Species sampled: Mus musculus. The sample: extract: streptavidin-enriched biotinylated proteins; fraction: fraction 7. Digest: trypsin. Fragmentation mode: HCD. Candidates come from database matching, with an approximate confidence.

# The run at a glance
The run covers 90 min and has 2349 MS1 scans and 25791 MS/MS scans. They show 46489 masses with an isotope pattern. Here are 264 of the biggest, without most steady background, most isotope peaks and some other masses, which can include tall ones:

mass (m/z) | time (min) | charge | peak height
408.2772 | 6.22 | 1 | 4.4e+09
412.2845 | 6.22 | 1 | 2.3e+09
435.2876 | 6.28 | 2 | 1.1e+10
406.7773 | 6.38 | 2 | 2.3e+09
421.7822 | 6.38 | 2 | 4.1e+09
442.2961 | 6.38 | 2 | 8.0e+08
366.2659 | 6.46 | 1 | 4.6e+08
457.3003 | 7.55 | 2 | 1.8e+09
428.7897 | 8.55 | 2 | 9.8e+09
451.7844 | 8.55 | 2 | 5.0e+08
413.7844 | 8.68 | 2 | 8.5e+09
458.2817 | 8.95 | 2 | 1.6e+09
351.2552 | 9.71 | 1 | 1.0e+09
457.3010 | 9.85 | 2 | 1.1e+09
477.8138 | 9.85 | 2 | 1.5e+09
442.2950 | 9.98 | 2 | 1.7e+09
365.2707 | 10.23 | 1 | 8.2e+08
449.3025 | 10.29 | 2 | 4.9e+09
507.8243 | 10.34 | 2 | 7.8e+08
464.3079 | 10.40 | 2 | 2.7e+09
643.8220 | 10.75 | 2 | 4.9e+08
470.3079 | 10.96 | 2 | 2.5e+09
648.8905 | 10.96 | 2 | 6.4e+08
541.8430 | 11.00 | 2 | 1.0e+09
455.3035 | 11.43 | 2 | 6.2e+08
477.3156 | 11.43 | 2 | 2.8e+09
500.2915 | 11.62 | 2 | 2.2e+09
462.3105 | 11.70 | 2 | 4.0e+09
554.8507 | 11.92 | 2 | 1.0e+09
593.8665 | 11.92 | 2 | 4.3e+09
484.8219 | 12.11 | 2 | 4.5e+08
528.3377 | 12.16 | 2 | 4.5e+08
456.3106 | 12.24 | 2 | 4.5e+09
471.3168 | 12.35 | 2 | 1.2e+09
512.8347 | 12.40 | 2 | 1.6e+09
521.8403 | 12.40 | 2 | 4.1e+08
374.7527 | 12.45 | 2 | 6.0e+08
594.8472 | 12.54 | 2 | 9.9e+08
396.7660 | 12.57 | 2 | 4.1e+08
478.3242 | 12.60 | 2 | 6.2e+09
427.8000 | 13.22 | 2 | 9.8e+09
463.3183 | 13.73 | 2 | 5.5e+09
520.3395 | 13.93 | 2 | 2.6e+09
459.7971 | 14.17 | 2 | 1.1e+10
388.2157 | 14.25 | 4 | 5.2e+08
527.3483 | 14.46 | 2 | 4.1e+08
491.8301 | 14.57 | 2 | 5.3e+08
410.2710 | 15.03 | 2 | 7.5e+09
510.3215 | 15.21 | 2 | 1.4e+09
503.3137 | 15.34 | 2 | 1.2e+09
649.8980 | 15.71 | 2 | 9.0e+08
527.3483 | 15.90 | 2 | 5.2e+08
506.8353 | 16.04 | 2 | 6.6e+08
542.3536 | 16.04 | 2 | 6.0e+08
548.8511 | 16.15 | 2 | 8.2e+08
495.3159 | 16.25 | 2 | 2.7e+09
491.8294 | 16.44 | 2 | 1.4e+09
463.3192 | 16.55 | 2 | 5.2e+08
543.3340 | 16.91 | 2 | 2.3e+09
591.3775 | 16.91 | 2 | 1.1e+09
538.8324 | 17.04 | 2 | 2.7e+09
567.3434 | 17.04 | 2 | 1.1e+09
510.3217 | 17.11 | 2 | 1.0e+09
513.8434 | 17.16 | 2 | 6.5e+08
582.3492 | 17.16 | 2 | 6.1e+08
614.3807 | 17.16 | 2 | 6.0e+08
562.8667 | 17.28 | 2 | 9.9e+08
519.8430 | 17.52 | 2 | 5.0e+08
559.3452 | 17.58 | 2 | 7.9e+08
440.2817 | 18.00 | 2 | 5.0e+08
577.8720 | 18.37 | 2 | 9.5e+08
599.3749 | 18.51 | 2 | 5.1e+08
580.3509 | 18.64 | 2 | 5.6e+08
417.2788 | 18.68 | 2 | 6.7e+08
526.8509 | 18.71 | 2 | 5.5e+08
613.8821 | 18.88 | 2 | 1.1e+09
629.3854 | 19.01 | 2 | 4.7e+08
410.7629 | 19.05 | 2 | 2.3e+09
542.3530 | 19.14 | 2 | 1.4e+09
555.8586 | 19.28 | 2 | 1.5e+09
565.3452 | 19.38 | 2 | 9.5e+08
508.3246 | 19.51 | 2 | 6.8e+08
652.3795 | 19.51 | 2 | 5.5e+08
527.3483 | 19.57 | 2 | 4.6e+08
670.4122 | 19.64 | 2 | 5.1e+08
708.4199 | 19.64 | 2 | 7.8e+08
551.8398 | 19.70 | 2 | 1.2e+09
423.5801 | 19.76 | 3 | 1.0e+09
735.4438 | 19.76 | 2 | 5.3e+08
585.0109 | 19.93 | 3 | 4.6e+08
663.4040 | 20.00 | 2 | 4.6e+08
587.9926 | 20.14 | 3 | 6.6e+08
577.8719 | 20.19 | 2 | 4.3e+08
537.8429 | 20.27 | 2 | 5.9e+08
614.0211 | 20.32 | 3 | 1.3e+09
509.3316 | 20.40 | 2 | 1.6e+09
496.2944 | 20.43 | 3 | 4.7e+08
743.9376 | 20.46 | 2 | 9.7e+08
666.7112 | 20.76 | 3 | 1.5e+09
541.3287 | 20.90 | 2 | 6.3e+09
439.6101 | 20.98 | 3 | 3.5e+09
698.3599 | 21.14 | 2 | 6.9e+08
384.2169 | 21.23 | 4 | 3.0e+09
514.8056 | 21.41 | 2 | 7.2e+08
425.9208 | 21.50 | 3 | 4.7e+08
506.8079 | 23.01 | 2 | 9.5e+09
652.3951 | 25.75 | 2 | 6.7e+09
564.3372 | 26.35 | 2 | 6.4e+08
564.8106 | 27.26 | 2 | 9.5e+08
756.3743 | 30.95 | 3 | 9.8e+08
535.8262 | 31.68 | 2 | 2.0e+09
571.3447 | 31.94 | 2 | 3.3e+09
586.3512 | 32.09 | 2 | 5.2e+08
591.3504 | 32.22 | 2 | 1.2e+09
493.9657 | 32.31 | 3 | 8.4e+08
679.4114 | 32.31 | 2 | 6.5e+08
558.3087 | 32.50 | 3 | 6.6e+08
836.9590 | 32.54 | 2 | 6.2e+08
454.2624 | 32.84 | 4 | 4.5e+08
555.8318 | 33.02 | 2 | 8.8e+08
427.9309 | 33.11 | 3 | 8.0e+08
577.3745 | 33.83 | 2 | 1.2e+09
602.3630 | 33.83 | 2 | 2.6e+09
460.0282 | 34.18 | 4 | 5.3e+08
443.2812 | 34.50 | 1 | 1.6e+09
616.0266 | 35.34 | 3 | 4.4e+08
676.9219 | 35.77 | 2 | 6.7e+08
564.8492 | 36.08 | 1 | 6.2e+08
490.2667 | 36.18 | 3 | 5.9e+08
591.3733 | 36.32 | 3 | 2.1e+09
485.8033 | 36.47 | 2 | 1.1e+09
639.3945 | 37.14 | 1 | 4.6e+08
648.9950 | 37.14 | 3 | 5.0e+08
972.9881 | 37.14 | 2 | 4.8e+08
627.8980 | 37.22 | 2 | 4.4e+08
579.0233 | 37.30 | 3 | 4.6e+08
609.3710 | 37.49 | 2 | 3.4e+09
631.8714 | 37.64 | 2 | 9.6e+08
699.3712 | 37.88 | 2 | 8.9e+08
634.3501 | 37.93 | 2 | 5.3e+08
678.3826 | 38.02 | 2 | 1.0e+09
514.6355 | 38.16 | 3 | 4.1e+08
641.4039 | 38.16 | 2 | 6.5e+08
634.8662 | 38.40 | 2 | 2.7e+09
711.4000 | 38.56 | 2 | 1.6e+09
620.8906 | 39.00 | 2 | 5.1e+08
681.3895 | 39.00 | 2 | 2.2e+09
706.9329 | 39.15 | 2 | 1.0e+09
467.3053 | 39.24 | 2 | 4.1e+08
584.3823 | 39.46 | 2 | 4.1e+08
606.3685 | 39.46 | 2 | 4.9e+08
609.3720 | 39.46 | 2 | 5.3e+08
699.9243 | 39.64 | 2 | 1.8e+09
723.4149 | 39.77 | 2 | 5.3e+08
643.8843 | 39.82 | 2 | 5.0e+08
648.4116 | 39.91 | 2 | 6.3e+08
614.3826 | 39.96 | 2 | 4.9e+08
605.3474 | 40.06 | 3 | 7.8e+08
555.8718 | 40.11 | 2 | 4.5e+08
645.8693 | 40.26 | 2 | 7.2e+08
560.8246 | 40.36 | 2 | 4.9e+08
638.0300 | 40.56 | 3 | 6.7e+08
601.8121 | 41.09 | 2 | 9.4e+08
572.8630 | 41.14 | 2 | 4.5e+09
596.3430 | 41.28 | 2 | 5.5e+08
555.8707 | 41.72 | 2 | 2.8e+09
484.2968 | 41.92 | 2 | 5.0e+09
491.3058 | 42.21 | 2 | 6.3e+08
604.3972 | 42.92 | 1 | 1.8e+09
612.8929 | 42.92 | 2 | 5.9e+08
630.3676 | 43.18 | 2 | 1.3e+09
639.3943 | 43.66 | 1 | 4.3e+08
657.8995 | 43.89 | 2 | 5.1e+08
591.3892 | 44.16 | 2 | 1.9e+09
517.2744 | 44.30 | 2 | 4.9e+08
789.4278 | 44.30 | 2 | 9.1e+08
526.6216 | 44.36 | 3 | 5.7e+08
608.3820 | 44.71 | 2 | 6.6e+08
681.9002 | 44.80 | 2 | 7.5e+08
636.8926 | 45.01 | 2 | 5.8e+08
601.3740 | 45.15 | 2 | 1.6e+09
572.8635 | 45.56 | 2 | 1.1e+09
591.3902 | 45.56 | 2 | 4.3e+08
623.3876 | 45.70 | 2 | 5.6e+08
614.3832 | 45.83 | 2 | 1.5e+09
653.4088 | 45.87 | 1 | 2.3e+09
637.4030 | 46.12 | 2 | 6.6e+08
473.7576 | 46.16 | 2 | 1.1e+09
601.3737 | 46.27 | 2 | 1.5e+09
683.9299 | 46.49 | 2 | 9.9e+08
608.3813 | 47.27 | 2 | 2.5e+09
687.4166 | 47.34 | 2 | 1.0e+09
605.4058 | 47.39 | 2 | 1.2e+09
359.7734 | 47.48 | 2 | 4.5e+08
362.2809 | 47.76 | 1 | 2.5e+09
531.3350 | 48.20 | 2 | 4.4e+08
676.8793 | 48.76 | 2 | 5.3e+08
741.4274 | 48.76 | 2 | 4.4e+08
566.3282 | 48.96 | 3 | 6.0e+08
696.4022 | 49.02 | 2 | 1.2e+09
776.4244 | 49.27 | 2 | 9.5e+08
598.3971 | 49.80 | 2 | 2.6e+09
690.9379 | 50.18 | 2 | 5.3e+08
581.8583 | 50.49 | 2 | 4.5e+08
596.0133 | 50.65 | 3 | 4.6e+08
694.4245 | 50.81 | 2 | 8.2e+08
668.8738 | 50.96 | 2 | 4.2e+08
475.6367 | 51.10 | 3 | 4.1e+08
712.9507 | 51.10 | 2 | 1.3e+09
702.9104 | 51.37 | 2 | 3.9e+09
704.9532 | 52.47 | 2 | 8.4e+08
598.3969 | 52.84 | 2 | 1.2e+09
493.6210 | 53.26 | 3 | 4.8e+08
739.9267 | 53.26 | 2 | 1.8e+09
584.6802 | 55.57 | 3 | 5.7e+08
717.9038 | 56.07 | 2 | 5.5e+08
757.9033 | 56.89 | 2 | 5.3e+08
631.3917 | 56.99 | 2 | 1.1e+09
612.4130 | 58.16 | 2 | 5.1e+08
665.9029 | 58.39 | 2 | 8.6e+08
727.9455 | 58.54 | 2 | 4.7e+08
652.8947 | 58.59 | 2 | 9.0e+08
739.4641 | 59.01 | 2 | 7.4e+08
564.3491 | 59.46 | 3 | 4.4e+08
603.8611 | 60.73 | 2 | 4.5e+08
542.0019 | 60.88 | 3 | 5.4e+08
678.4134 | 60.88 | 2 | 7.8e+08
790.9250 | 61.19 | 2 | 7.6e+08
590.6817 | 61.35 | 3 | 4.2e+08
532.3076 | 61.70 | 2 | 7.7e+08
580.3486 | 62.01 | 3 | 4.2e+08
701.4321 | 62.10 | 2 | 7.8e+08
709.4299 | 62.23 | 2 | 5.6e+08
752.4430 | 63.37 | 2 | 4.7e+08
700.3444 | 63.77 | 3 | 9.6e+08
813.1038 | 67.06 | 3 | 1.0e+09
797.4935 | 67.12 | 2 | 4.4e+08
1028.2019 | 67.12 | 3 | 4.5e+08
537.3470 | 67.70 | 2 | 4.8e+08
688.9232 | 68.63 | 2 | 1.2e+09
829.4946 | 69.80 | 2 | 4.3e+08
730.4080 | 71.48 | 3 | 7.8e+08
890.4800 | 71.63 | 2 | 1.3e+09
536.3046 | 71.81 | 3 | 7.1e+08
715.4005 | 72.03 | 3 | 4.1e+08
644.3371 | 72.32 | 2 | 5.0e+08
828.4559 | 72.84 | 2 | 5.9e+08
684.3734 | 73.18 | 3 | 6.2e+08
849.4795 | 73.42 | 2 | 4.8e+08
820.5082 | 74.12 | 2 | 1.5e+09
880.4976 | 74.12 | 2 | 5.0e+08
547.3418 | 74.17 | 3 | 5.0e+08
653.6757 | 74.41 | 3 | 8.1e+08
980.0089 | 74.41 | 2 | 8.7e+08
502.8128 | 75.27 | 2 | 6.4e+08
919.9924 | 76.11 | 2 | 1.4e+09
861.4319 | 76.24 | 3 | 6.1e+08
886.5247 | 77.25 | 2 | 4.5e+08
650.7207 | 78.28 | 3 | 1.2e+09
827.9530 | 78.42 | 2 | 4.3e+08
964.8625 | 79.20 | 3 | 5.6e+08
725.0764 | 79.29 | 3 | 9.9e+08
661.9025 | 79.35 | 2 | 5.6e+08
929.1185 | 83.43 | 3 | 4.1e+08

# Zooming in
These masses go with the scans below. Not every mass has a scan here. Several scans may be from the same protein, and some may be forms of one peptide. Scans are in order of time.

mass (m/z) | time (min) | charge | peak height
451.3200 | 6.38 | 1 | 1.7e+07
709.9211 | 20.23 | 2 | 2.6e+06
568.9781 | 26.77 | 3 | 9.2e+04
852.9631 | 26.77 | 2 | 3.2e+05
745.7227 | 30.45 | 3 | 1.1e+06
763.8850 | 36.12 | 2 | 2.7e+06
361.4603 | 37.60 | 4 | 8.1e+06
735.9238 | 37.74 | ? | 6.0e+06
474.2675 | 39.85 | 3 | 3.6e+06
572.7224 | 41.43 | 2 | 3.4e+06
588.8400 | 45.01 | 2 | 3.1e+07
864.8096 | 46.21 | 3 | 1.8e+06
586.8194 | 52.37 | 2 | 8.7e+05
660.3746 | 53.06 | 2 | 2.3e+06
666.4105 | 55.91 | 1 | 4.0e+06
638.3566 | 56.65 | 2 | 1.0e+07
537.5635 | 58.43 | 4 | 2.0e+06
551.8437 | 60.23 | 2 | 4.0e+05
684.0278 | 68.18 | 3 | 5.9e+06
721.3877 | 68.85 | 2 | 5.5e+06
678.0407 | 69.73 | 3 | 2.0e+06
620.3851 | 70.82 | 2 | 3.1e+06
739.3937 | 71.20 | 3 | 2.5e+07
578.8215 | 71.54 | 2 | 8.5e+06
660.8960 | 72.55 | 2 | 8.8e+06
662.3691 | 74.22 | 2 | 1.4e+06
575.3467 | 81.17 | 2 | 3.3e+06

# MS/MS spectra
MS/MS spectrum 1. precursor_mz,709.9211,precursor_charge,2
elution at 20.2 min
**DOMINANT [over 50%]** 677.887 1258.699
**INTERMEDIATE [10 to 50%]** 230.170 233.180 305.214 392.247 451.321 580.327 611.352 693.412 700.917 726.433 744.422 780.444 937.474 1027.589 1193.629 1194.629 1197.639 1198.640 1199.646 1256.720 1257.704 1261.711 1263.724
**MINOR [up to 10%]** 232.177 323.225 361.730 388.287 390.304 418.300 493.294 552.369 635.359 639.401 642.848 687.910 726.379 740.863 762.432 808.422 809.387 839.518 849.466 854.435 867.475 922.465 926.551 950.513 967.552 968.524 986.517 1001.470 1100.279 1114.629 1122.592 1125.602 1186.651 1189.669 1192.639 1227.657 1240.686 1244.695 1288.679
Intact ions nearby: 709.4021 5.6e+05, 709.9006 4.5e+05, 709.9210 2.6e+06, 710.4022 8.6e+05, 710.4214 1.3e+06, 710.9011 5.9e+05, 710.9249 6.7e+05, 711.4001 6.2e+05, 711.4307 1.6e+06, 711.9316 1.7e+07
Putative peptide: [+304.2071]-STSLSSTK[+304.2071] (99%)
Ions assigned: 305.214 (intact tag) | 392.247 (b1) | 451.321 (y1) | 493.294 (b2) | 552.369 (y2) | 580.327 (b3) | 639.401 (y3) | 693.412 (b4) | 700.917 (prec-H2O++) | 726.433 (y4) | 762.432 (b5-H2O) | 780.444 (b5) | 839.518 (y5) | 849.466 (b6-H2O) | 867.475 (b6) | 926.551 (y6) | 950.513 (b7-H2O) | 968.524 (b7) | 1027.589 (y7)

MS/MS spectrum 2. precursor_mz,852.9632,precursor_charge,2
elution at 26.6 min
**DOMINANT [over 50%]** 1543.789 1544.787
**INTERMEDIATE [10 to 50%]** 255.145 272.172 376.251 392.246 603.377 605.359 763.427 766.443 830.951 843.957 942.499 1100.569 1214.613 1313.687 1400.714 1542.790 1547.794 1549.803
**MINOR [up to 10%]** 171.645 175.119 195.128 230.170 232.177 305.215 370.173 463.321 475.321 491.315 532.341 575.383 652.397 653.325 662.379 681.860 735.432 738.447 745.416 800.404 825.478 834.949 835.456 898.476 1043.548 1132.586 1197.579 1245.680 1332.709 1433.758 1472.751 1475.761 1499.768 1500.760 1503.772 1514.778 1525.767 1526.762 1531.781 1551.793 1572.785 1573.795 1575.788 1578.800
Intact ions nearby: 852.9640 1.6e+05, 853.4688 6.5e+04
Putative peptide: [+304.2071]-SVNGTPGSQLSTPR (99%)
Ions assigned: 175.119 (y1) | 255.145 (y2-NH3) | 272.172 (y2) | 305.215 (intact tag) | 370.173 (internal NGTP) | 392.246 (b1) | 463.321 (a2) | 491.315 (b2) | 605.359 (b3) | 662.379 (b4) | 735.432 (a5) | 745.416 (b5-H2O) | 763.427 (b5) | 843.957 (prec-H2O++) | 942.499 (y9) | 1043.548 (y10) | 1100.569 (y11) | 1132.586 (b9) | 1197.579 (y12-NH3) | 1214.613 (y12) | 1245.680 (b10) | 1313.687 (y13) | 1332.709 (b11) | 1433.758 (b12)

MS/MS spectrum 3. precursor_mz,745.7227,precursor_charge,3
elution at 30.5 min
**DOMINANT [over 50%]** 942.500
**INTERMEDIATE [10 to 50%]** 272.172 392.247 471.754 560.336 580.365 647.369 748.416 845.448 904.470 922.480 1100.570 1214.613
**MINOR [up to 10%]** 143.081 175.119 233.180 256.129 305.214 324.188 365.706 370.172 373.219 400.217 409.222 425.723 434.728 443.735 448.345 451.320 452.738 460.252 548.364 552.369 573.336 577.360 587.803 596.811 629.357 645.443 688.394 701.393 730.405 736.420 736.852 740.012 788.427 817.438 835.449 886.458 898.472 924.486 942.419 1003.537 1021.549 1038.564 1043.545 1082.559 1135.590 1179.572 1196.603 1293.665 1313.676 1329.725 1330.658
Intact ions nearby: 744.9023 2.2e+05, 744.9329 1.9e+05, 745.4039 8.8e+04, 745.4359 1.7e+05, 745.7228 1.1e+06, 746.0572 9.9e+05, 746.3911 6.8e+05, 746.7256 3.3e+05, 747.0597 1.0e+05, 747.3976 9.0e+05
Relative to scan 2, this peptide measures about 530.23 Da heavier. The peaks in common include scan 2's b1, y1, y2, y9, y10, y11, y12 and y13. Shifted by that mass: that scan's b2 to 1021.549 (b8 here), b3 to 1135.590 (b9 here), b5 to 1293.665 (b11 here).
Putative peptide: [+304.2071]-SPASTSSVNGTPGSQLSTPR (99%)
Ions assigned: 175.119 (y1) | 256.129 (internal PAS) | 272.172 (y2) | 305.214 (intact tag) | 370.172 (internal NGTP) | 373.219 (y3) | 392.247 (b1) | 460.252 (y4) | 471.754 (y9++) | 560.336 (b3) | 573.336 (y5) | 629.357 (b4-H2O) | 647.369 (b4) | 701.393 (y6) | 730.405 (b5-H2O) | 748.416 (b5) | 788.427 (y7) | 817.438 (b6-H2O) | 835.449 (b6) | 845.448 (y8) | 904.470 (b7-H2O) | 922.480 (b7) | 924.486 (y9-H2O) | 942.500 (y9) | 1003.537 (b8-H2O) | 1021.549 (b8) | 1043.545 (y10) | 1082.559 (y11-H2O) | 1100.570 (y11) | 1135.590 (b9) | 1196.603 (y12-H2O) | 1214.613 (y12) | 1293.665 (b11) | 1313.676 (y13)

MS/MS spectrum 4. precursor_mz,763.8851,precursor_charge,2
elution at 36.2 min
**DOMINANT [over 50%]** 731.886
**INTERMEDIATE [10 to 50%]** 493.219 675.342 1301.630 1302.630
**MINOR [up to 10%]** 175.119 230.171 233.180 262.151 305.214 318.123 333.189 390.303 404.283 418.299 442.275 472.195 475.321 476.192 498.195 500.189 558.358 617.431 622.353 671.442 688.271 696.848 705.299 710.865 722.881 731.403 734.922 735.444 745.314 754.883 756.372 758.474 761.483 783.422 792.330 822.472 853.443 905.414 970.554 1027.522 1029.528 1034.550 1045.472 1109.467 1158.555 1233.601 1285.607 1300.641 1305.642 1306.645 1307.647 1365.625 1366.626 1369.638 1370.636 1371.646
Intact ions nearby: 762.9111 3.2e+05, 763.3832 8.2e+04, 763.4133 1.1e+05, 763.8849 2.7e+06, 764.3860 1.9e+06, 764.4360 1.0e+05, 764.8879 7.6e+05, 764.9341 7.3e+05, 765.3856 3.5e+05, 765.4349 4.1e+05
Putative peptide: [+304.2071]-LGM[+15.9949]LSPDGTC[+57.0215]R (99%)
Ions assigned: 175.119 (y1) | 305.214 (intact tag) | 318.123 (y2-NH3) | 390.303 (a1) | 418.299 (b1) | 475.321 (b2) | 476.192 (y4-NH3) | 493.219 (y4) | 558.358 (b3-CH4SO) | 622.353 (b3) | 671.442 (b4-CH4SO) | 688.271 (y6-NH3) | 705.299 (y6) | 731.886 (prec-CH4SO++) | 735.444 (b4) | 754.883 (prec-H2O++) | 758.474 (b5-CH4SO) | 792.330 (y7) | 822.472 (b5) | 905.414 (y8) | 970.554 (b7-CH4SO) | 1034.550 (b7) | 1045.472 (y10-CH4SO) | 1109.467 (y10)

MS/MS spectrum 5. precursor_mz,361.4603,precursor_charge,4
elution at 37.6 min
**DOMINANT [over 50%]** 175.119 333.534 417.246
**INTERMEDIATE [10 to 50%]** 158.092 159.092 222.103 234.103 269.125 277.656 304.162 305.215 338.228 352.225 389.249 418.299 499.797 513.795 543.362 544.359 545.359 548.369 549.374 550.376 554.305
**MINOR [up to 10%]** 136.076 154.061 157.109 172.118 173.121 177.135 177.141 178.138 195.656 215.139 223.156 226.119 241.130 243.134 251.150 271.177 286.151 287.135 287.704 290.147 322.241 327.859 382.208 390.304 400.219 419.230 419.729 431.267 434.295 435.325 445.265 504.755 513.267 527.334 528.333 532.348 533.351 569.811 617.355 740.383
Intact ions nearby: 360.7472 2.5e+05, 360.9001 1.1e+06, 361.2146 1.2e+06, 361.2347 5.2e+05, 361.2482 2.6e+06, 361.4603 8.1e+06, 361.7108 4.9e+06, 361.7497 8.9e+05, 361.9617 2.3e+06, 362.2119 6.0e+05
Putative peptide: [+304.2071]-LREWHLER (99%)
Ions assigned: 157.109 (y1-H2O) | 158.092 (y1-NH3) | 159.092 (immonium W) | 175.119 (y1) | 215.139 (internal LE-CO) | 223.156 (internal HL-CO) | 243.134 (internal LE) | 251.150 (internal HL) | 277.656 (y4++) | 286.151 (y2-H2O) | 287.135 (y2-NH3) | 287.704 (b2++) | 304.162 (y2) | 305.215 (intact tag) | 352.225 (b3++) | 390.304 (a1) | 400.219 (y3-NH3) | 417.246 (y3) | 418.299 (b1) | 445.265 (b4++) | 504.755 (y7-NH3++) | 513.267 (y7++) | 513.795 (b5++) | 554.305 (y4) | 740.383 (y5)

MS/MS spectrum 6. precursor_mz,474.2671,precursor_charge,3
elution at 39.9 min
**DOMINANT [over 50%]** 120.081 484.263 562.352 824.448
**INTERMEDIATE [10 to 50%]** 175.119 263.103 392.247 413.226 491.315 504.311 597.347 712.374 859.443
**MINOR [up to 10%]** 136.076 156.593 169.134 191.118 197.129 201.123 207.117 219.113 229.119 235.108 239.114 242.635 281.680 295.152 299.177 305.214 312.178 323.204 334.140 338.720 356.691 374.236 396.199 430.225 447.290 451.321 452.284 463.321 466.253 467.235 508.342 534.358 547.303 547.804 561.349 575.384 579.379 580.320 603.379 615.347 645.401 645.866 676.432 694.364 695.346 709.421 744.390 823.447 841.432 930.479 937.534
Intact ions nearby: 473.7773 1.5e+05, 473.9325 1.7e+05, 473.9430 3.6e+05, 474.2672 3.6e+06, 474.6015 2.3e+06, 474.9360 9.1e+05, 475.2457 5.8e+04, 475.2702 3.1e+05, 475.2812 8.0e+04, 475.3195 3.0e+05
Putative peptide: [+304.2071]-SVAFDLATHR (99%)
Ions assigned: 120.081 (immonium F) | 156.593 (y2++) | 175.119 (y1) | 191.118 (internal AF-CO) | 201.123 (internal DL-CO) | 207.117 (y3++) | 219.113 (internal AF) | 229.119 (internal DL) | 235.108 (internal FD-CO) | 239.114 (internal TH) | 242.635 (y4++) | 263.103 (internal FD) | 295.152 (y2-NH3) | 299.177 (y5++) | 305.214 (intact tag) | 312.178 (y2) | 334.140 (internal AFD) | 356.691 (y6++) | 392.247 (b1) | 396.199 (y3-NH3) | 413.226 (y3) | 430.225 (y7++) | 463.321 (a2) | 466.253 (y4-H2O) | 467.235 (y4-NH3) | 484.263 (y4) | 491.315 (b2) | 534.358 (a3) | 562.352 (b3) | 580.320 (y5-NH3) | 597.347 (y5) | 694.364 (y6-H2O) | 695.346 (y6-NH3) | 709.421 (b4) | 712.374 (y6) | 824.448 (b5) | 841.432 (y7-H2O) | 859.443 (y7) | 930.479 (y8) | 937.534 (b6)

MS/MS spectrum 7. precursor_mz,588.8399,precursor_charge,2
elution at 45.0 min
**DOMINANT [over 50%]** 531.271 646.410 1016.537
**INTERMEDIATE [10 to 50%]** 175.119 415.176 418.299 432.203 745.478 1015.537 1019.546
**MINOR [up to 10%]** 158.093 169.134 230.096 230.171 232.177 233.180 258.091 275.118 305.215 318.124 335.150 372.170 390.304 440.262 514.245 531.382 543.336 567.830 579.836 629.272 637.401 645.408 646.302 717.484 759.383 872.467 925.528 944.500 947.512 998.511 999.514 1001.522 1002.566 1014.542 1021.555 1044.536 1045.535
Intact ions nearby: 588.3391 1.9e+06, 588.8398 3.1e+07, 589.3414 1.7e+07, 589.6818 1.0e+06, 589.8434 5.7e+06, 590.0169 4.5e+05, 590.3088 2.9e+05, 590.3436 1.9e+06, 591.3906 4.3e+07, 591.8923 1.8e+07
Putative peptide: [+304.2071]-LLDVPC[+57.0215]R (99%)
Ions assigned: 158.093 (y1-NH3) | 175.119 (y1) | 230.096 (internal PC[+57.0215]-CO) | 258.091 (internal PC[+57.0215]) | 305.215 (intact tag) | 318.124 (y2-NH3) | 335.150 (y2) | 390.304 (a1) | 415.176 (y3-NH3) | 418.299 (b1) | 432.203 (y3) | 514.245 (y4-NH3) | 531.271 (y4) | 531.382 (b2) | 579.836 (prec-H2O++) | 629.272 (y5-NH3) | 646.302 (y5) | 646.410 (b3) | 717.484 (a4) | 745.478 (b4) | 759.383 (y6) | 1002.566 (b6)

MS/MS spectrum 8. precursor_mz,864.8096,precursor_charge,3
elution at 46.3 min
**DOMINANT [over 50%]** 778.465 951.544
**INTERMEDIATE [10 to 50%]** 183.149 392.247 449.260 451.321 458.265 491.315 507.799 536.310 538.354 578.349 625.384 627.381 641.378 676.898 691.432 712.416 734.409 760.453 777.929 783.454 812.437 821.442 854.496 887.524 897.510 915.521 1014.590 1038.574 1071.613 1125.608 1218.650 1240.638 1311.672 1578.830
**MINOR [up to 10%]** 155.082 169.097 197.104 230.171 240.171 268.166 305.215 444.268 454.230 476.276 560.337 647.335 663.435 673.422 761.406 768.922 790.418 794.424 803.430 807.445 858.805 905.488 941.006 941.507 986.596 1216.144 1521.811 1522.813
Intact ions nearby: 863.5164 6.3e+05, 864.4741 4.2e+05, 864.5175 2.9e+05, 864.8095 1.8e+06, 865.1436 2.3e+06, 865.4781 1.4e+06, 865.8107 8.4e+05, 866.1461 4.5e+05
Putative peptide: [+304.2071]-SVSISHVGPIADSSPAASSSK[+304.2071] (99%)
Ions assigned: 155.082 (internal GP) | 169.097 (internal PA) | 268.166 (internal GPI) | 305.215 (intact tag) | 392.247 (b1) | 449.260 (b6-H2O++) | 451.321 (y1) | 458.265 (b6++) | 476.276 (y7++) | 491.315 (b2) | 507.799 (b7++) | 536.310 (b8++) | 538.354 (y2) | 560.337 (b3-H2O) | 578.349 (b3) | 625.384 (y3) | 641.378 (b10++) | 647.335 (y11-H2O++) | 663.435 (a4) | 673.422 (b4-H2O) | 676.898 (b11++) | 691.432 (b4) | 712.416 (y4) | 734.409 (b12++) | 760.453 (b5-H2O) | 761.406 (y13++) | 768.922 (b13-H2O++) | 777.929 (b13++) | 778.465 (b5) | 783.454 (y5) | 812.437 (b14-H2O++) | 821.442 (b14++) | 854.496 (y6) | 858.805 (prec-H2O+++) | 887.524 (a6) | 897.510 (b6-H2O) | 905.488 (b16++) | 915.521 (b6) | 941.006 (b17++) | 941.507 (b17++ iso1) | 951.544 (y7) | 986.596 (a7) | 1014.590 (b7) | 1038.574 (y8) | 1071.613 (b8) | 1125.608 (y9) | 1240.638 (y10) | 1311.672 (y11) | 1521.811 (y13) | 1522.813 (y13 iso1) | 1578.830 (y14)

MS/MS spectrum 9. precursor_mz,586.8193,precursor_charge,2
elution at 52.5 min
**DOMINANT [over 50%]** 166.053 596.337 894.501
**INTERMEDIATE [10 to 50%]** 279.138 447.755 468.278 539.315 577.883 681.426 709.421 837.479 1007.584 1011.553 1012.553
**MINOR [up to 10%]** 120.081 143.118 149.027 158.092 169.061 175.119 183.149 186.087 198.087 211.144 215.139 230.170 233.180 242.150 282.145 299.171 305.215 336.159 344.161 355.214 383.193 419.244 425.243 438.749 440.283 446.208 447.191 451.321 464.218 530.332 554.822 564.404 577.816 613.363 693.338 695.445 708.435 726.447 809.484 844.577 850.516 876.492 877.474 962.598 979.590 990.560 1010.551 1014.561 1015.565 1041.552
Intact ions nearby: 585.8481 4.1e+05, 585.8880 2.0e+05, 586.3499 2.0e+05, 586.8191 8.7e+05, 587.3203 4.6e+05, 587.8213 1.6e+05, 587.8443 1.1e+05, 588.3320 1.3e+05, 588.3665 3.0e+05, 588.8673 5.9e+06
Putative peptide: [+304.2071]-YAGLQGLM[+15.9949] (99%)
Ions assigned: 158.092 (internal QG-CO) | 166.053 (y1) | 186.087 (internal QG) | 215.139 (y2-CH4SO) | 242.150 (internal LQ) | 279.138 (y2) | 299.171 (internal GLQ) | 305.215 (intact tag) | 336.159 (y3) | 440.283 (a1) | 446.208 (y4-H2O) | 447.191 (y4-NH3) | 464.218 (y4) | 468.278 (b1) | 539.315 (b2) | 554.822 (prec-CH4SO++) | 577.816 (prec-H2O++) | 596.337 (b3) | 681.426 (a4) | 709.421 (b4) | 809.484 (a5) | 837.479 (b5) | 876.492 (b6-H2O) | 877.474 (b6-NH3) | 894.501 (b6) | 979.590 (a7) | 990.560 (b7-NH3) | 1007.584 (b7)

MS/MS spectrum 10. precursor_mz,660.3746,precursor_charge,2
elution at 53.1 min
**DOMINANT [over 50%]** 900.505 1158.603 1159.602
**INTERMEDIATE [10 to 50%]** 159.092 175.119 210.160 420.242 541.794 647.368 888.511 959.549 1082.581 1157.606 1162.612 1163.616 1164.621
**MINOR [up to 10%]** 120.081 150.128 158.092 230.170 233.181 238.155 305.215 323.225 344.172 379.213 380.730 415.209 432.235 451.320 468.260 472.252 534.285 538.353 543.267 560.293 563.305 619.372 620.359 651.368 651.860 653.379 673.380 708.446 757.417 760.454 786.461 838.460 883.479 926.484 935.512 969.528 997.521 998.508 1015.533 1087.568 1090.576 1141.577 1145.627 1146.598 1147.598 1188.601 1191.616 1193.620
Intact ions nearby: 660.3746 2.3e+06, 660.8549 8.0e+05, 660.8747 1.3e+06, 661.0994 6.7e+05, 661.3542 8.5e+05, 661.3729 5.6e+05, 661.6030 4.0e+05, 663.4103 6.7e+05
Putative peptide: [+304.2071]-N[+0.9840]NIIQAWR (99%)
Ions assigned: 158.092 (y1-NH3) | 159.092 (immonium W) | 175.119 (y1) | 305.215 (intact tag) | 344.172 (y2-NH3) | 415.209 (y3-NH3) | 420.242 (b1) | 432.235 (y3) | 534.285 (b2) | 543.267 (y4-NH3) | 560.293 (y4) | 619.372 (a3) | 647.368 (b3) | 651.368 (prec-H2O++) | 651.860 (prec-NH3++) | 673.380 (y5) | 760.454 (b4) | 786.461 (y6) | 883.479 (y7-NH3) | 888.511 (b5) | 900.505 (y7) | 959.549 (b6) | 1145.627 (b7)

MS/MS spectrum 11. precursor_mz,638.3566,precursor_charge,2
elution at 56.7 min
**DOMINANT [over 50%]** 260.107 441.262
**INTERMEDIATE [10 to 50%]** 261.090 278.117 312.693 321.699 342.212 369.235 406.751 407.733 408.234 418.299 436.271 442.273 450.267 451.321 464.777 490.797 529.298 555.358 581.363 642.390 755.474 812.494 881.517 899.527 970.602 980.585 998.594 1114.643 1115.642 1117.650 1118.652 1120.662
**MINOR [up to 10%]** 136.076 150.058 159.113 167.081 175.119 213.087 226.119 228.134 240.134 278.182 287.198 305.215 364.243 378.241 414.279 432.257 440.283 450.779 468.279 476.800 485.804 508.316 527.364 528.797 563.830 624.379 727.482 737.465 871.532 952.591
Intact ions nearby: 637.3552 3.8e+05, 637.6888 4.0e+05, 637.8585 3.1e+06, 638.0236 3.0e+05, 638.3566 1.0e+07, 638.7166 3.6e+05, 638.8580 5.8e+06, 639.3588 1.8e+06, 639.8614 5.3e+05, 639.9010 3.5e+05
Putative peptide: [+304.2071]-HLSLGSVQM (99%)
Ions assigned: 150.058 (y1) | 228.134 (internal VQ) | 260.107 (y2-H2O) | 261.090 (y2-NH3) | 278.117 (y2) | 305.215 (intact tag) | 369.235 (b4-H2O++) | 378.241 (b4++) | 406.751 (b5++) | 414.279 (a1) | 441.262 (b6-H2O++) | 442.273 (b1) | 450.267 (b6++) | 490.797 (b7-H2O++) | 527.364 (a2) | 555.358 (b2) | 563.830 (b8++) | 624.379 (b3-H2O) | 642.390 (b3) | 727.482 (a4) | 737.465 (b4-H2O) | 755.474 (b4) | 812.494 (b5) | 871.532 (a6) | 881.517 (b6-H2O) | 899.527 (b6) | 970.602 (a7) | 980.585 (b7-H2O) | 998.594 (b7)

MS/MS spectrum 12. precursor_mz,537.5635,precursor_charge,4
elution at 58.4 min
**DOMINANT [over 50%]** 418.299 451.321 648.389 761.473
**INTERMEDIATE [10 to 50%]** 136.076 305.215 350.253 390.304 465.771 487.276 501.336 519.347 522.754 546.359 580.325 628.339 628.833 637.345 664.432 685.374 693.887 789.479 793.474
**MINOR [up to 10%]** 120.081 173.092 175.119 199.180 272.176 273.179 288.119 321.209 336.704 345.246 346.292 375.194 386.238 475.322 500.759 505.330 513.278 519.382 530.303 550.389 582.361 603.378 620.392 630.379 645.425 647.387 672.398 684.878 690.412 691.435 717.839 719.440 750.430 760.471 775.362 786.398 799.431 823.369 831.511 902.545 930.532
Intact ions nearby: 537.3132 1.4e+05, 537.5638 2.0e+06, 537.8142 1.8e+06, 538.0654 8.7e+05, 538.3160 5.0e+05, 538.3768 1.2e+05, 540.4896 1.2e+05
Putative peptide: [+304.2071]-LTEIINTQHENVK[+304.2071] (99%)
Ions assigned: 305.215 (intact tag) | 390.304 (a1) | 418.299 (b1) | 451.321 (y1) | 465.771 (y5++) | 501.336 (b2-H2O) | 519.347 (b2) | 550.389 (y2) | 580.325 (y7++) | 620.392 (a3) | 628.339 (y8-H2O++) | 628.833 (y8-NH3++) | 630.379 (b3-H2O) | 637.345 (y8++) | 648.389 (b3) | 664.432 (y3) | 684.878 (y9-H2O++) | 685.374 (y9-NH3++) | 693.887 (y9++) | 750.430 (y10++) | 761.473 (b4) | 793.474 (y4) | 799.431 (b11++) | 930.532 (y5)

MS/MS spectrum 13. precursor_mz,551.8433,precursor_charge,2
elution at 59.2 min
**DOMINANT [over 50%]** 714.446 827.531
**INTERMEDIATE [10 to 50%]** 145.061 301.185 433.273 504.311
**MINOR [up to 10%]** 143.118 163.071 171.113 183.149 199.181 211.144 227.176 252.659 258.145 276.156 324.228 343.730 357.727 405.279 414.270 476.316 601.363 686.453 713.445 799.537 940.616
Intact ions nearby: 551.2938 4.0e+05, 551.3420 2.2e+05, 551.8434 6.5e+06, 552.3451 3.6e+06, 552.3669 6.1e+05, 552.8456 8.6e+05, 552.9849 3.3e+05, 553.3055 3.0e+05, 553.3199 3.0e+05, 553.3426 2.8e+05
Putative peptide: [+304.2071]-QAPLLIGS (99%)
Ions assigned: 143.118 (internal IG-CO) | 145.061 (y2-H2O) | 163.071 (y2) | 171.113 (internal IG) | 183.149 (internal PL-CO) | 199.181 (internal LL-CO) | 211.144 (internal PL) | 227.176 (internal LL) | 258.145 (y3-H2O) | 276.156 (y3) | 324.228 (internal PLL) | 405.279 (a1) | 433.273 (b1) | 476.316 (a2) | 504.311 (b2) | 601.363 (b3) | 686.453 (a4) | 714.446 (b4) | 799.537 (a5) | 827.531 (b5) | 940.616 (b6)

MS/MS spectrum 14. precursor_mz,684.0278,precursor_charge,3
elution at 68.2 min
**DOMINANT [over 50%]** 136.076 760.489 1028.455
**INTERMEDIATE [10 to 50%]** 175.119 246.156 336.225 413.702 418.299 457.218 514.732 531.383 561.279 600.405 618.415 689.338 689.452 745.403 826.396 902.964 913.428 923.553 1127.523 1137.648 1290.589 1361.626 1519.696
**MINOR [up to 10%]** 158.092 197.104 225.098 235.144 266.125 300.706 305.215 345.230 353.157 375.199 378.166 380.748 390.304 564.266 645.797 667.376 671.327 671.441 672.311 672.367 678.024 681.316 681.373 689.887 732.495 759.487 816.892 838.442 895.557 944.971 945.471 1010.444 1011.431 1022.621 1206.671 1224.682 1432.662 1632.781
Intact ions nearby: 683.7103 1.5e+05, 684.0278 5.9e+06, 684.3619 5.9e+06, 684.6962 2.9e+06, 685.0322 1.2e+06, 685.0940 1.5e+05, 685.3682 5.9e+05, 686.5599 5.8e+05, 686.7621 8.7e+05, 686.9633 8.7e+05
Putative peptide: [+304.2071]-LLSAAYVDSHQWEAR (99%)
Ions assigned: 136.076 (immonium Y) | 158.092 (y1-NH3) | 175.119 (y1) | 197.104 (internal SH-CO) | 225.098 (internal SH) | 246.156 (y2) | 266.125 (internal HQ) | 305.215 (intact tag) | 353.157 (internal SHQ) | 375.199 (y3) | 378.166 (internal YVD) | 390.304 (a1) | 413.702 (y6++) | 418.299 (b1) | 457.218 (y7++) | 514.732 (y8++) | 531.383 (b2) | 561.279 (y4) | 564.266 (y9++) | 600.405 (b3-H2O) | 618.415 (b3) | 645.797 (y10++) | 671.327 (y5-H2O) | 671.441 (b4-H2O) | 672.311 (y5-NH3) | 672.367 (b10-H2O++) | 678.024 (prec-H2O+++) | 681.316 (y11++) | 681.373 (b10++) | 689.338 (y5) | 689.452 (b4) | 732.495 (a5) | 745.403 (b11++) | 760.489 (b5) | 816.892 (y14++) | 826.396 (y6) | 838.442 (b12++) | 895.557 (a6) | 902.964 (b13++) | 913.428 (y7) | 923.553 (b6) | 1010.444 (y8-H2O) | 1011.431 (y8-NH3) | 1022.621 (b7) | 1028.455 (y8) | 1127.523 (y9) | 1137.648 (b8) | 1206.671 (b9-H2O) | 1224.682 (b9) | 1290.589 (y10) | 1361.626 (y11) | 1432.662 (y12) | 1519.696 (y13) | 1632.781 (y14)

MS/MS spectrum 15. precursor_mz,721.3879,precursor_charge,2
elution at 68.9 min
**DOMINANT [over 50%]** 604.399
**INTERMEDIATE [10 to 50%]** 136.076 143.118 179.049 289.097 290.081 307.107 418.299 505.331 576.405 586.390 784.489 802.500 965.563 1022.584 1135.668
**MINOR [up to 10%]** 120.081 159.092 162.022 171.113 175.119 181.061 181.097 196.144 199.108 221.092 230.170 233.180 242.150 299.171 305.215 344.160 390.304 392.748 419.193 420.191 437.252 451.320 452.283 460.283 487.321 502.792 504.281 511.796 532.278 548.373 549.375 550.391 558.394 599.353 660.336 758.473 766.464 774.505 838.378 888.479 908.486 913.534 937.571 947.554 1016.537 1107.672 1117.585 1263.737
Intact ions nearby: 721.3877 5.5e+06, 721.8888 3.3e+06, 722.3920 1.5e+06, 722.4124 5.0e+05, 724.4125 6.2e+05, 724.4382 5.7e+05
Putative peptide: [+304.2071]-LSVPTYGLQC[+57.0215] (99%)
Ions assigned: 136.076 (immonium Y) | 143.118 (internal GL-CO) | 171.113 (internal GL) | 179.049 (y1) | 181.097 (internal PT-H2O) | 199.108 (internal PT) | 221.092 (internal YG) | 242.150 (internal LQ) | 289.097 (y2-H2O) | 290.081 (y2-NH3) | 299.171 (internal GLQ) | 305.215 (intact tag) | 307.107 (y2) | 390.304 (a1) | 418.299 (b1) | 419.193 (internal PTYG) | 420.191 (y3) | 487.321 (b2-H2O) | 505.331 (b2) | 532.278 (internal PTYGL) | 576.405 (a3) | 586.390 (b3-H2O) | 604.399 (b3) | 660.336 (internal PTYGLQ) | 774.505 (a5) | 784.489 (b5-H2O) | 802.500 (b5) | 838.378 (y7) | 937.571 (a6) | 947.554 (b6-H2O) | 965.563 (b6) | 1022.584 (b7) | 1107.672 (a8) | 1135.668 (b8) | 1263.737 (b9)

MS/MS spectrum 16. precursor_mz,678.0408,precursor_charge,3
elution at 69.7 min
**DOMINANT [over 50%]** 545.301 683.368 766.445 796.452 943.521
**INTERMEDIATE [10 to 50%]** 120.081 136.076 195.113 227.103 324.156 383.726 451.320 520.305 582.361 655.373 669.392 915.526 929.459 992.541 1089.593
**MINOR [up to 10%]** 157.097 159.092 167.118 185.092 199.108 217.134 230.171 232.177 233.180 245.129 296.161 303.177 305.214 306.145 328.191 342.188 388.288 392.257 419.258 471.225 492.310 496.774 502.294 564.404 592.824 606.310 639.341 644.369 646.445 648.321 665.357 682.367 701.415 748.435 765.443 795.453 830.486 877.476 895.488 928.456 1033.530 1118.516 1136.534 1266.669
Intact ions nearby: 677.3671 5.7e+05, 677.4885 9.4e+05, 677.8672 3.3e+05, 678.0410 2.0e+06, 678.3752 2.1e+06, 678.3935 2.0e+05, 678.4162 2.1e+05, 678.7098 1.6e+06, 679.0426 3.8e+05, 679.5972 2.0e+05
Putative peptide: [+304.2071]-NTYIFPPEPSMK[+304.2071] (99%)
Ions assigned: 120.081 (immonium F) | 136.076 (immonium Y) | 157.097 (internal PS-CO) | 167.118 (internal PP-CO) | 185.092 (internal PS) | 195.113 (internal PP) | 199.108 (internal PE-CO) | 217.134 (internal FP-CO) | 227.103 (internal PE) | 245.129 (internal FP) | 305.214 (intact tag) | 306.145 (internal PPE-H2O) | 324.156 (internal PPE) | 383.726 (y4++) | 419.258 (b1) | 451.320 (y1) | 471.225 (internal FPPE) | 492.310 (a2) | 496.774 (y6++) | 502.294 (b2-H2O) | 520.305 (b2) | 545.301 (y7++) | 582.361 (y2) | 655.373 (a3) | 665.357 (b3-H2O) | 669.392 (y3) | 683.368 (b3) | 748.435 (y4-H2O) | 766.445 (y4) | 796.452 (b4) | 877.476 (y5-H2O) | 895.488 (y5) | 915.526 (a5) | 943.521 (b5) | 992.541 (y6) | 1089.593 (y7) | 1266.669 (b8)

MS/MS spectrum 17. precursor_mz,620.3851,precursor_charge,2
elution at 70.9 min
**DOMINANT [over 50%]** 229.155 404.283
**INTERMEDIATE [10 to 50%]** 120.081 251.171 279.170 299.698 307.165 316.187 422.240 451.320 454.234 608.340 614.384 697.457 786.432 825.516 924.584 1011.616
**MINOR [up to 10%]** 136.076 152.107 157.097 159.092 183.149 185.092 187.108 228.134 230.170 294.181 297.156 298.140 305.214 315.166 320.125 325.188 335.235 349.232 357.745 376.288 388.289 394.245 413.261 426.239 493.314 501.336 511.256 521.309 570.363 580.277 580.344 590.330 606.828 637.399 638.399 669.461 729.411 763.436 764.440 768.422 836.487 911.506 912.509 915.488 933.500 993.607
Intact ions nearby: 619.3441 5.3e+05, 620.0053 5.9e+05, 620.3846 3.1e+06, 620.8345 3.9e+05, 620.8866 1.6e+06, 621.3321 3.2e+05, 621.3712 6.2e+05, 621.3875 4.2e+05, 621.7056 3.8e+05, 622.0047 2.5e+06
Putative peptide: [+304.2071]-VPPVQVSPL (99%)
Ions assigned: 157.097 (internal SP-CO) | 185.092 (internal SP) | 187.108 (internal VS) | 228.134 (internal VQ) | 229.155 (y2) | 294.181 (internal PPV) | 297.156 (internal QVS-H2O) | 305.214 (intact tag) | 315.166 (internal QVS) | 316.187 (y3) | 325.188 (internal PVQ) | 376.288 (a1) | 404.283 (b1) | 422.240 (internal PPVQ) | 501.336 (b2) | 521.309 (internal PPVQV) | 608.340 (internal PPVQVS) | 669.461 (a4) | 697.457 (b4) | 825.516 (b5) | 836.487 (y8) | 924.584 (b6) | 993.607 (b7-H2O) | 1011.616 (b7)

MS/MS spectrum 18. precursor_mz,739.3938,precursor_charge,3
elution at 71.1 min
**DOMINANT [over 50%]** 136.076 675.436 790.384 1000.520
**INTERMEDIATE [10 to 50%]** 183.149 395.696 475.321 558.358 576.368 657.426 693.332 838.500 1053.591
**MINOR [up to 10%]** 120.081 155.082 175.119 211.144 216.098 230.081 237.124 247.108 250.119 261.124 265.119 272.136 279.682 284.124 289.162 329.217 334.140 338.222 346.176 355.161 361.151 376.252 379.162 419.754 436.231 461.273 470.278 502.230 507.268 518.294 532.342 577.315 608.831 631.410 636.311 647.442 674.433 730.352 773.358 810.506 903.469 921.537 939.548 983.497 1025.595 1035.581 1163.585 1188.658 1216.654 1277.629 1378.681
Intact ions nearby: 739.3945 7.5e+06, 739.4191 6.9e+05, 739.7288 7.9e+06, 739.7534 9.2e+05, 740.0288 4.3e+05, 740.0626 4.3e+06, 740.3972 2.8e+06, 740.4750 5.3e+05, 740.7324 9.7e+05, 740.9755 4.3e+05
Putative peptide: [+304.2071]-AVTVYTNYPLPGEAFNR (99%)
Ions assigned: 120.081 (immonium F) | 136.076 (immonium Y) | 155.082 (internal PG) | 175.119 (y1) | 183.149 (internal PL-CO) | 211.144 (internal PL) | 216.098 (internal TN) | 237.124 (internal YT-CO) | 247.108 (internal YT-H2O) | 261.124 (internal YP) | 265.119 (internal YT) | 272.136 (y2-NH3) | 284.124 (internal PGE) | 289.162 (y2) | 355.161 (internal PGEA) | 361.151 (internal YTN-H2O) | 376.252 (b1) | 379.162 (internal YTN) | 395.696 (y7++) | 436.231 (y3) | 475.321 (b2) | 502.230 (internal PGEAF) | 507.268 (y4) | 558.358 (b3-H2O) | 576.368 (b3) | 636.311 (y5) | 647.442 (a4) | 657.426 (b4-H2O) | 675.436 (b4) | 693.332 (y6) | 773.358 (y7-NH3) | 790.384 (y7) | 810.506 (a5) | 838.500 (b5) | 903.469 (y8) | 921.537 (b6-H2O) | 939.548 (b6) | 983.497 (y9-NH3) | 1000.520 (y9) | 1025.595 (a7) | 1035.581 (b7-H2O) | 1053.591 (b7) | 1163.585 (y10) | 1188.658 (a8) | 1216.654 (b8) | 1277.629 (y11) | 1378.681 (y12)

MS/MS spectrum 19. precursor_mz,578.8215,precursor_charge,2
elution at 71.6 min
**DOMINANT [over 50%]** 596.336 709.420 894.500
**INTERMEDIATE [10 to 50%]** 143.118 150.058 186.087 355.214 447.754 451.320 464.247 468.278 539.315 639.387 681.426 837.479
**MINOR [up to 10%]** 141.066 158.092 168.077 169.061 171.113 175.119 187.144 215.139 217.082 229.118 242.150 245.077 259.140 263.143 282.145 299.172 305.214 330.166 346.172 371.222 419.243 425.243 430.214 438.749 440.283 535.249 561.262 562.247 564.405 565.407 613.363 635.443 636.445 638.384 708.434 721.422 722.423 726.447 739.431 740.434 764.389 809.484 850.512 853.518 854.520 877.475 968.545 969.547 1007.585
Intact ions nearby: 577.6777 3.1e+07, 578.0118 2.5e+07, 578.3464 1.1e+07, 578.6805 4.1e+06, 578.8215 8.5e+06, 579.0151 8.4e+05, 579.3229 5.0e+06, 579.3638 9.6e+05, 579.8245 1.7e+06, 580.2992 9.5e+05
Compared with scan 9, this peptide measures about 16.00 Da lighter. Recurring here: that scan's b1, b2, b3, b4, b5, b6 and b7. Moved by the same mass: scan 9's y1 to 150.058, y2 to 263.143.
Putative peptide: [+304.2071]-YAGLQGLM (99%)
Ions assigned: 143.118 (internal GL-CO) | 150.058 (y1) | 158.092 (internal QG-CO) | 171.113 (internal GL) | 186.087 (internal QG) | 242.150 (internal LQ) | 263.143 (y2) | 299.172 (internal GLQ) | 305.214 (intact tag) | 430.214 (y4-H2O) | 440.283 (a1) | 468.278 (b1) | 539.315 (b2) | 596.336 (b3) | 681.426 (a4) | 709.420 (b4) | 809.484 (a5) | 837.479 (b5) | 877.475 (b6-NH3) | 894.500 (b6) | 1007.585 (b7)

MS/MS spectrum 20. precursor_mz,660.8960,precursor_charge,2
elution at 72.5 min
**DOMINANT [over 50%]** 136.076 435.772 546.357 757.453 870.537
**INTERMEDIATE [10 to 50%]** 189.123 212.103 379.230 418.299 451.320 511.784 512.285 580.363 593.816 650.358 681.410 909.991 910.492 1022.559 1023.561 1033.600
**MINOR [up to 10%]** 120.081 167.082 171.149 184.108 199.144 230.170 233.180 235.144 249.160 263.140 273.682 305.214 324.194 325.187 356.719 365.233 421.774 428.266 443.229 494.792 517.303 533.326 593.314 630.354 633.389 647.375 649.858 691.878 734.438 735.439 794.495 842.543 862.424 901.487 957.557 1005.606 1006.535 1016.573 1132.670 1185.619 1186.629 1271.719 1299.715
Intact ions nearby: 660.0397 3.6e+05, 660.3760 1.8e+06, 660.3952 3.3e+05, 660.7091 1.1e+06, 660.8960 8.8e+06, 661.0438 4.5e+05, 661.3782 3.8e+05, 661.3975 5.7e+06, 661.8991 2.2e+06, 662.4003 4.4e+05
Putative peptide: [+304.2071]-LQPNLYVVA (99%)
Ions assigned: 136.076 (immonium Y) | 171.149 (internal VV-CO) | 184.108 (internal PN-CO) | 189.123 (y2) | 199.144 (internal VV) | 212.103 (internal PN) | 235.144 (internal YV-CO) | 263.140 (internal YV) | 305.214 (intact tag) | 325.187 (internal PNL) | 418.299 (b1) | 546.357 (b2) | 757.453 (b4) | 842.543 (a5) | 870.537 (b5) | 1005.606 (a6) | 1016.573 (b6-NH3) | 1033.600 (b6) | 1132.670 (b7)

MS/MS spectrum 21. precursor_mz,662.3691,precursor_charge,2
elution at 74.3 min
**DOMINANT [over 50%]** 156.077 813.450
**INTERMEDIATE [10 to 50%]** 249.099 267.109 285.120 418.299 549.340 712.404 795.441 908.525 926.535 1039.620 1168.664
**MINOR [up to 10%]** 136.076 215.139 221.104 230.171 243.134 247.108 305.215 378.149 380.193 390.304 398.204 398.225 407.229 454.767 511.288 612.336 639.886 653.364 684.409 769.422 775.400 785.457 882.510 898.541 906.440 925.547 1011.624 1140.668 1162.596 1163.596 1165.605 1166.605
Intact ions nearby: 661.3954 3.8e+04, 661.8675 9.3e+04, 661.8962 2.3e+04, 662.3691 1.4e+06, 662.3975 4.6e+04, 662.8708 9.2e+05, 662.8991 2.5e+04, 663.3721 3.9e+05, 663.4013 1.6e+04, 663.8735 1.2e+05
Putative peptide: [+304.2071]-IMYTILEH (99%)
Ions assigned: 136.076 (immonium Y) | 156.077 (y1) | 215.139 (internal TI) | 243.134 (internal LE) | 267.109 (y2-H2O) | 285.120 (y2) | 305.215 (intact tag) | 380.193 (y3-H2O) | 390.304 (a1) | 398.204 (y3) | 418.299 (b1) | 511.288 (y4) | 549.340 (b2) | 612.336 (y5) | 653.364 (prec-H2O++) | 684.409 (a3) | 712.404 (b3) | 775.400 (y6) | 785.457 (a4) | 795.441 (b4-H2O) | 813.450 (b4) | 898.541 (a5) | 906.440 (y7) | 908.525 (b5-H2O) | 926.535 (b5) | 1011.624 (a6) | 1039.620 (b6) | 1140.668 (a7) | 1168.664 (b7)

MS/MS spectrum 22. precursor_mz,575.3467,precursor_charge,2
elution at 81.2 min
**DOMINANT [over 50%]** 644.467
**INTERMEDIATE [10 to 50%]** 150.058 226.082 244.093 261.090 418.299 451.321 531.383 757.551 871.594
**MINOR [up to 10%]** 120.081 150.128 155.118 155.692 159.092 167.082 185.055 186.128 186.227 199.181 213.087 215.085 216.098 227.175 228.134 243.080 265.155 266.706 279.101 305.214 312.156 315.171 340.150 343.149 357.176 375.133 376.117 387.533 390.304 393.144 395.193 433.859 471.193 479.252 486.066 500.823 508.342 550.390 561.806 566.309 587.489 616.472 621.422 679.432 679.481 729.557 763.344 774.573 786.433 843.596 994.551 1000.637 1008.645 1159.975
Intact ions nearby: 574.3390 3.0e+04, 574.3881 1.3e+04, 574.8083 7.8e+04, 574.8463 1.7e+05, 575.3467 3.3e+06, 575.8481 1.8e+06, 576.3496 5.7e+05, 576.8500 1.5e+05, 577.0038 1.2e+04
Putative peptide: [+304.2071]-ILLLNEM (99%)
Ions assigned: 150.058 (y1) | 199.181 (internal LL-CO) | 216.098 (internal NE-CO) | 226.082 (internal NE-H2O) | 227.175 (internal LL) | 228.134 (internal LN) | 244.093 (internal NE) | 261.090 (y2-H2O) | 279.101 (y2) | 305.214 (intact tag) | 357.176 (internal LNE) | 375.133 (y3-H2O) | 376.117 (y3-NH3) | 390.304 (a1) | 393.144 (y3) | 418.299 (b1) | 531.383 (b2) | 616.472 (a3) | 644.467 (b3) | 729.557 (a4) | 757.551 (b4) | 843.596 (a5) | 871.594 (b5) | 1000.637 (b6)

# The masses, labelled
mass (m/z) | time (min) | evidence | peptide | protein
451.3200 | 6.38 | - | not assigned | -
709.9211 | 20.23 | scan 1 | [+304.2071]-STSLSSTK[+304.2071] | Dclk1
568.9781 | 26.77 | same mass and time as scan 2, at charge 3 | [+304.2071]-SVNGTPGSQLSTPR | Dclk1
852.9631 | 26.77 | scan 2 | [+304.2071]-SVNGTPGSQLSTPR | Dclk1
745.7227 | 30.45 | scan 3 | [+304.2071]-SPASTSSVNGTPGSQLSTPR | Dclk1
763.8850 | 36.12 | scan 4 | [+304.2071]-LGM[+15.9949]LSPDGTC[+57.0215]R | Fasn
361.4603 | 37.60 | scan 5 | [+304.2071]-LREWHLER | Mrps27
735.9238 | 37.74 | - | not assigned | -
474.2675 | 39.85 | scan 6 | [+304.2071]-SVAFDLATHR | Mmut
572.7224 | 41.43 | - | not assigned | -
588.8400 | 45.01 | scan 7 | [+304.2071]-LLDVPC[+57.0215]R | Agl
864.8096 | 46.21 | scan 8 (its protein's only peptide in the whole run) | [+304.2071]-SVSISHVGPIADSSPAASSSK[+304.2071] | Phf24 (rests on one peptide)
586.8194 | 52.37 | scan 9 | [+304.2071]-YAGLQGLM[+15.9949] | Agl
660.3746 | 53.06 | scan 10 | [+304.2071]-N[+0.9840]NIIQAWR | Gars1
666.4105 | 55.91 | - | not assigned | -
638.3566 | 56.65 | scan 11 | [+304.2071]-HLSLGSVQM | Agl
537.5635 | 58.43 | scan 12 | [+304.2071]-LTEIINTQHENVK[+304.2071] | Gpd1
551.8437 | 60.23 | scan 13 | [+304.2071]-QAPLLIGS | Fasn
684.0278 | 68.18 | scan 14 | [+304.2071]-LLSAAYVDSHQWEAR | Mrps27
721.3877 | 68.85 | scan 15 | [+304.2071]-LSVPTYGLQC[+57.0215] | Fasn
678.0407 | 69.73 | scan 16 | [+304.2071]-NTYIFPPEPSMK[+304.2071] | Mmut
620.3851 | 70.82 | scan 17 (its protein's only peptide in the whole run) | [+304.2071]-VPPVQVSPL | Atp5me (rests on one peptide)
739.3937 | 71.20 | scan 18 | [+304.2071]-AVTVYTNYPLPGEAFNR | Agl
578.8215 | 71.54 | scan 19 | [+304.2071]-YAGLQGLM | Agl
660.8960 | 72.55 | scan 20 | [+304.2071]-LQPNLYVVA | Agl
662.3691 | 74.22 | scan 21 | [+304.2071]-IMYTILEH | Gars1
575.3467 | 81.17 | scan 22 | [+304.2071]-ILLLNEM | Agl

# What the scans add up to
- Scans 1, 2 and 3: 3 peptides of Serine/threonine-protein kinase DCLK1 (Dclk1, Q9JLM8). These scans cover residues 307-326 and 353-360 of its 756 residues.
- Scans 4, 13 and 15: 3 peptides of Fatty acid synthase (Fasn, P19096). These scans cover residues 203-213, 317-324 and 2257-2266 of its 2504 residues.
- Scans 5 and 14: 2 peptides of Small ribosomal subunit protein mS27 (Mrps27, Q8BK72). These scans cover residues 29-43 and 380-387 of its 415 residues.
- Scans 6 and 16: 2 peptides of Methylmalonyl-CoA mutase, mitochondrial (Mmut, P16332). These scans cover residues 133-142 and 227-238 of its 748 residues.
- Scans 7, 9, 11, 18, 19, 20 and 22: 6 peptides of Glycogen debranching enzyme (Agl, F8VPN4). These scans cover residues 9-15, 43-59, 546-554, 933-940, 1039-1047 and 1063-1069 of its 1532 residues.
- Scans 10 and 21: 2 peptides of Glycine--tRNA ligase (Gars1, Q9CZD3). These scans cover residues 149-156 and 574-581 of its 729 residues.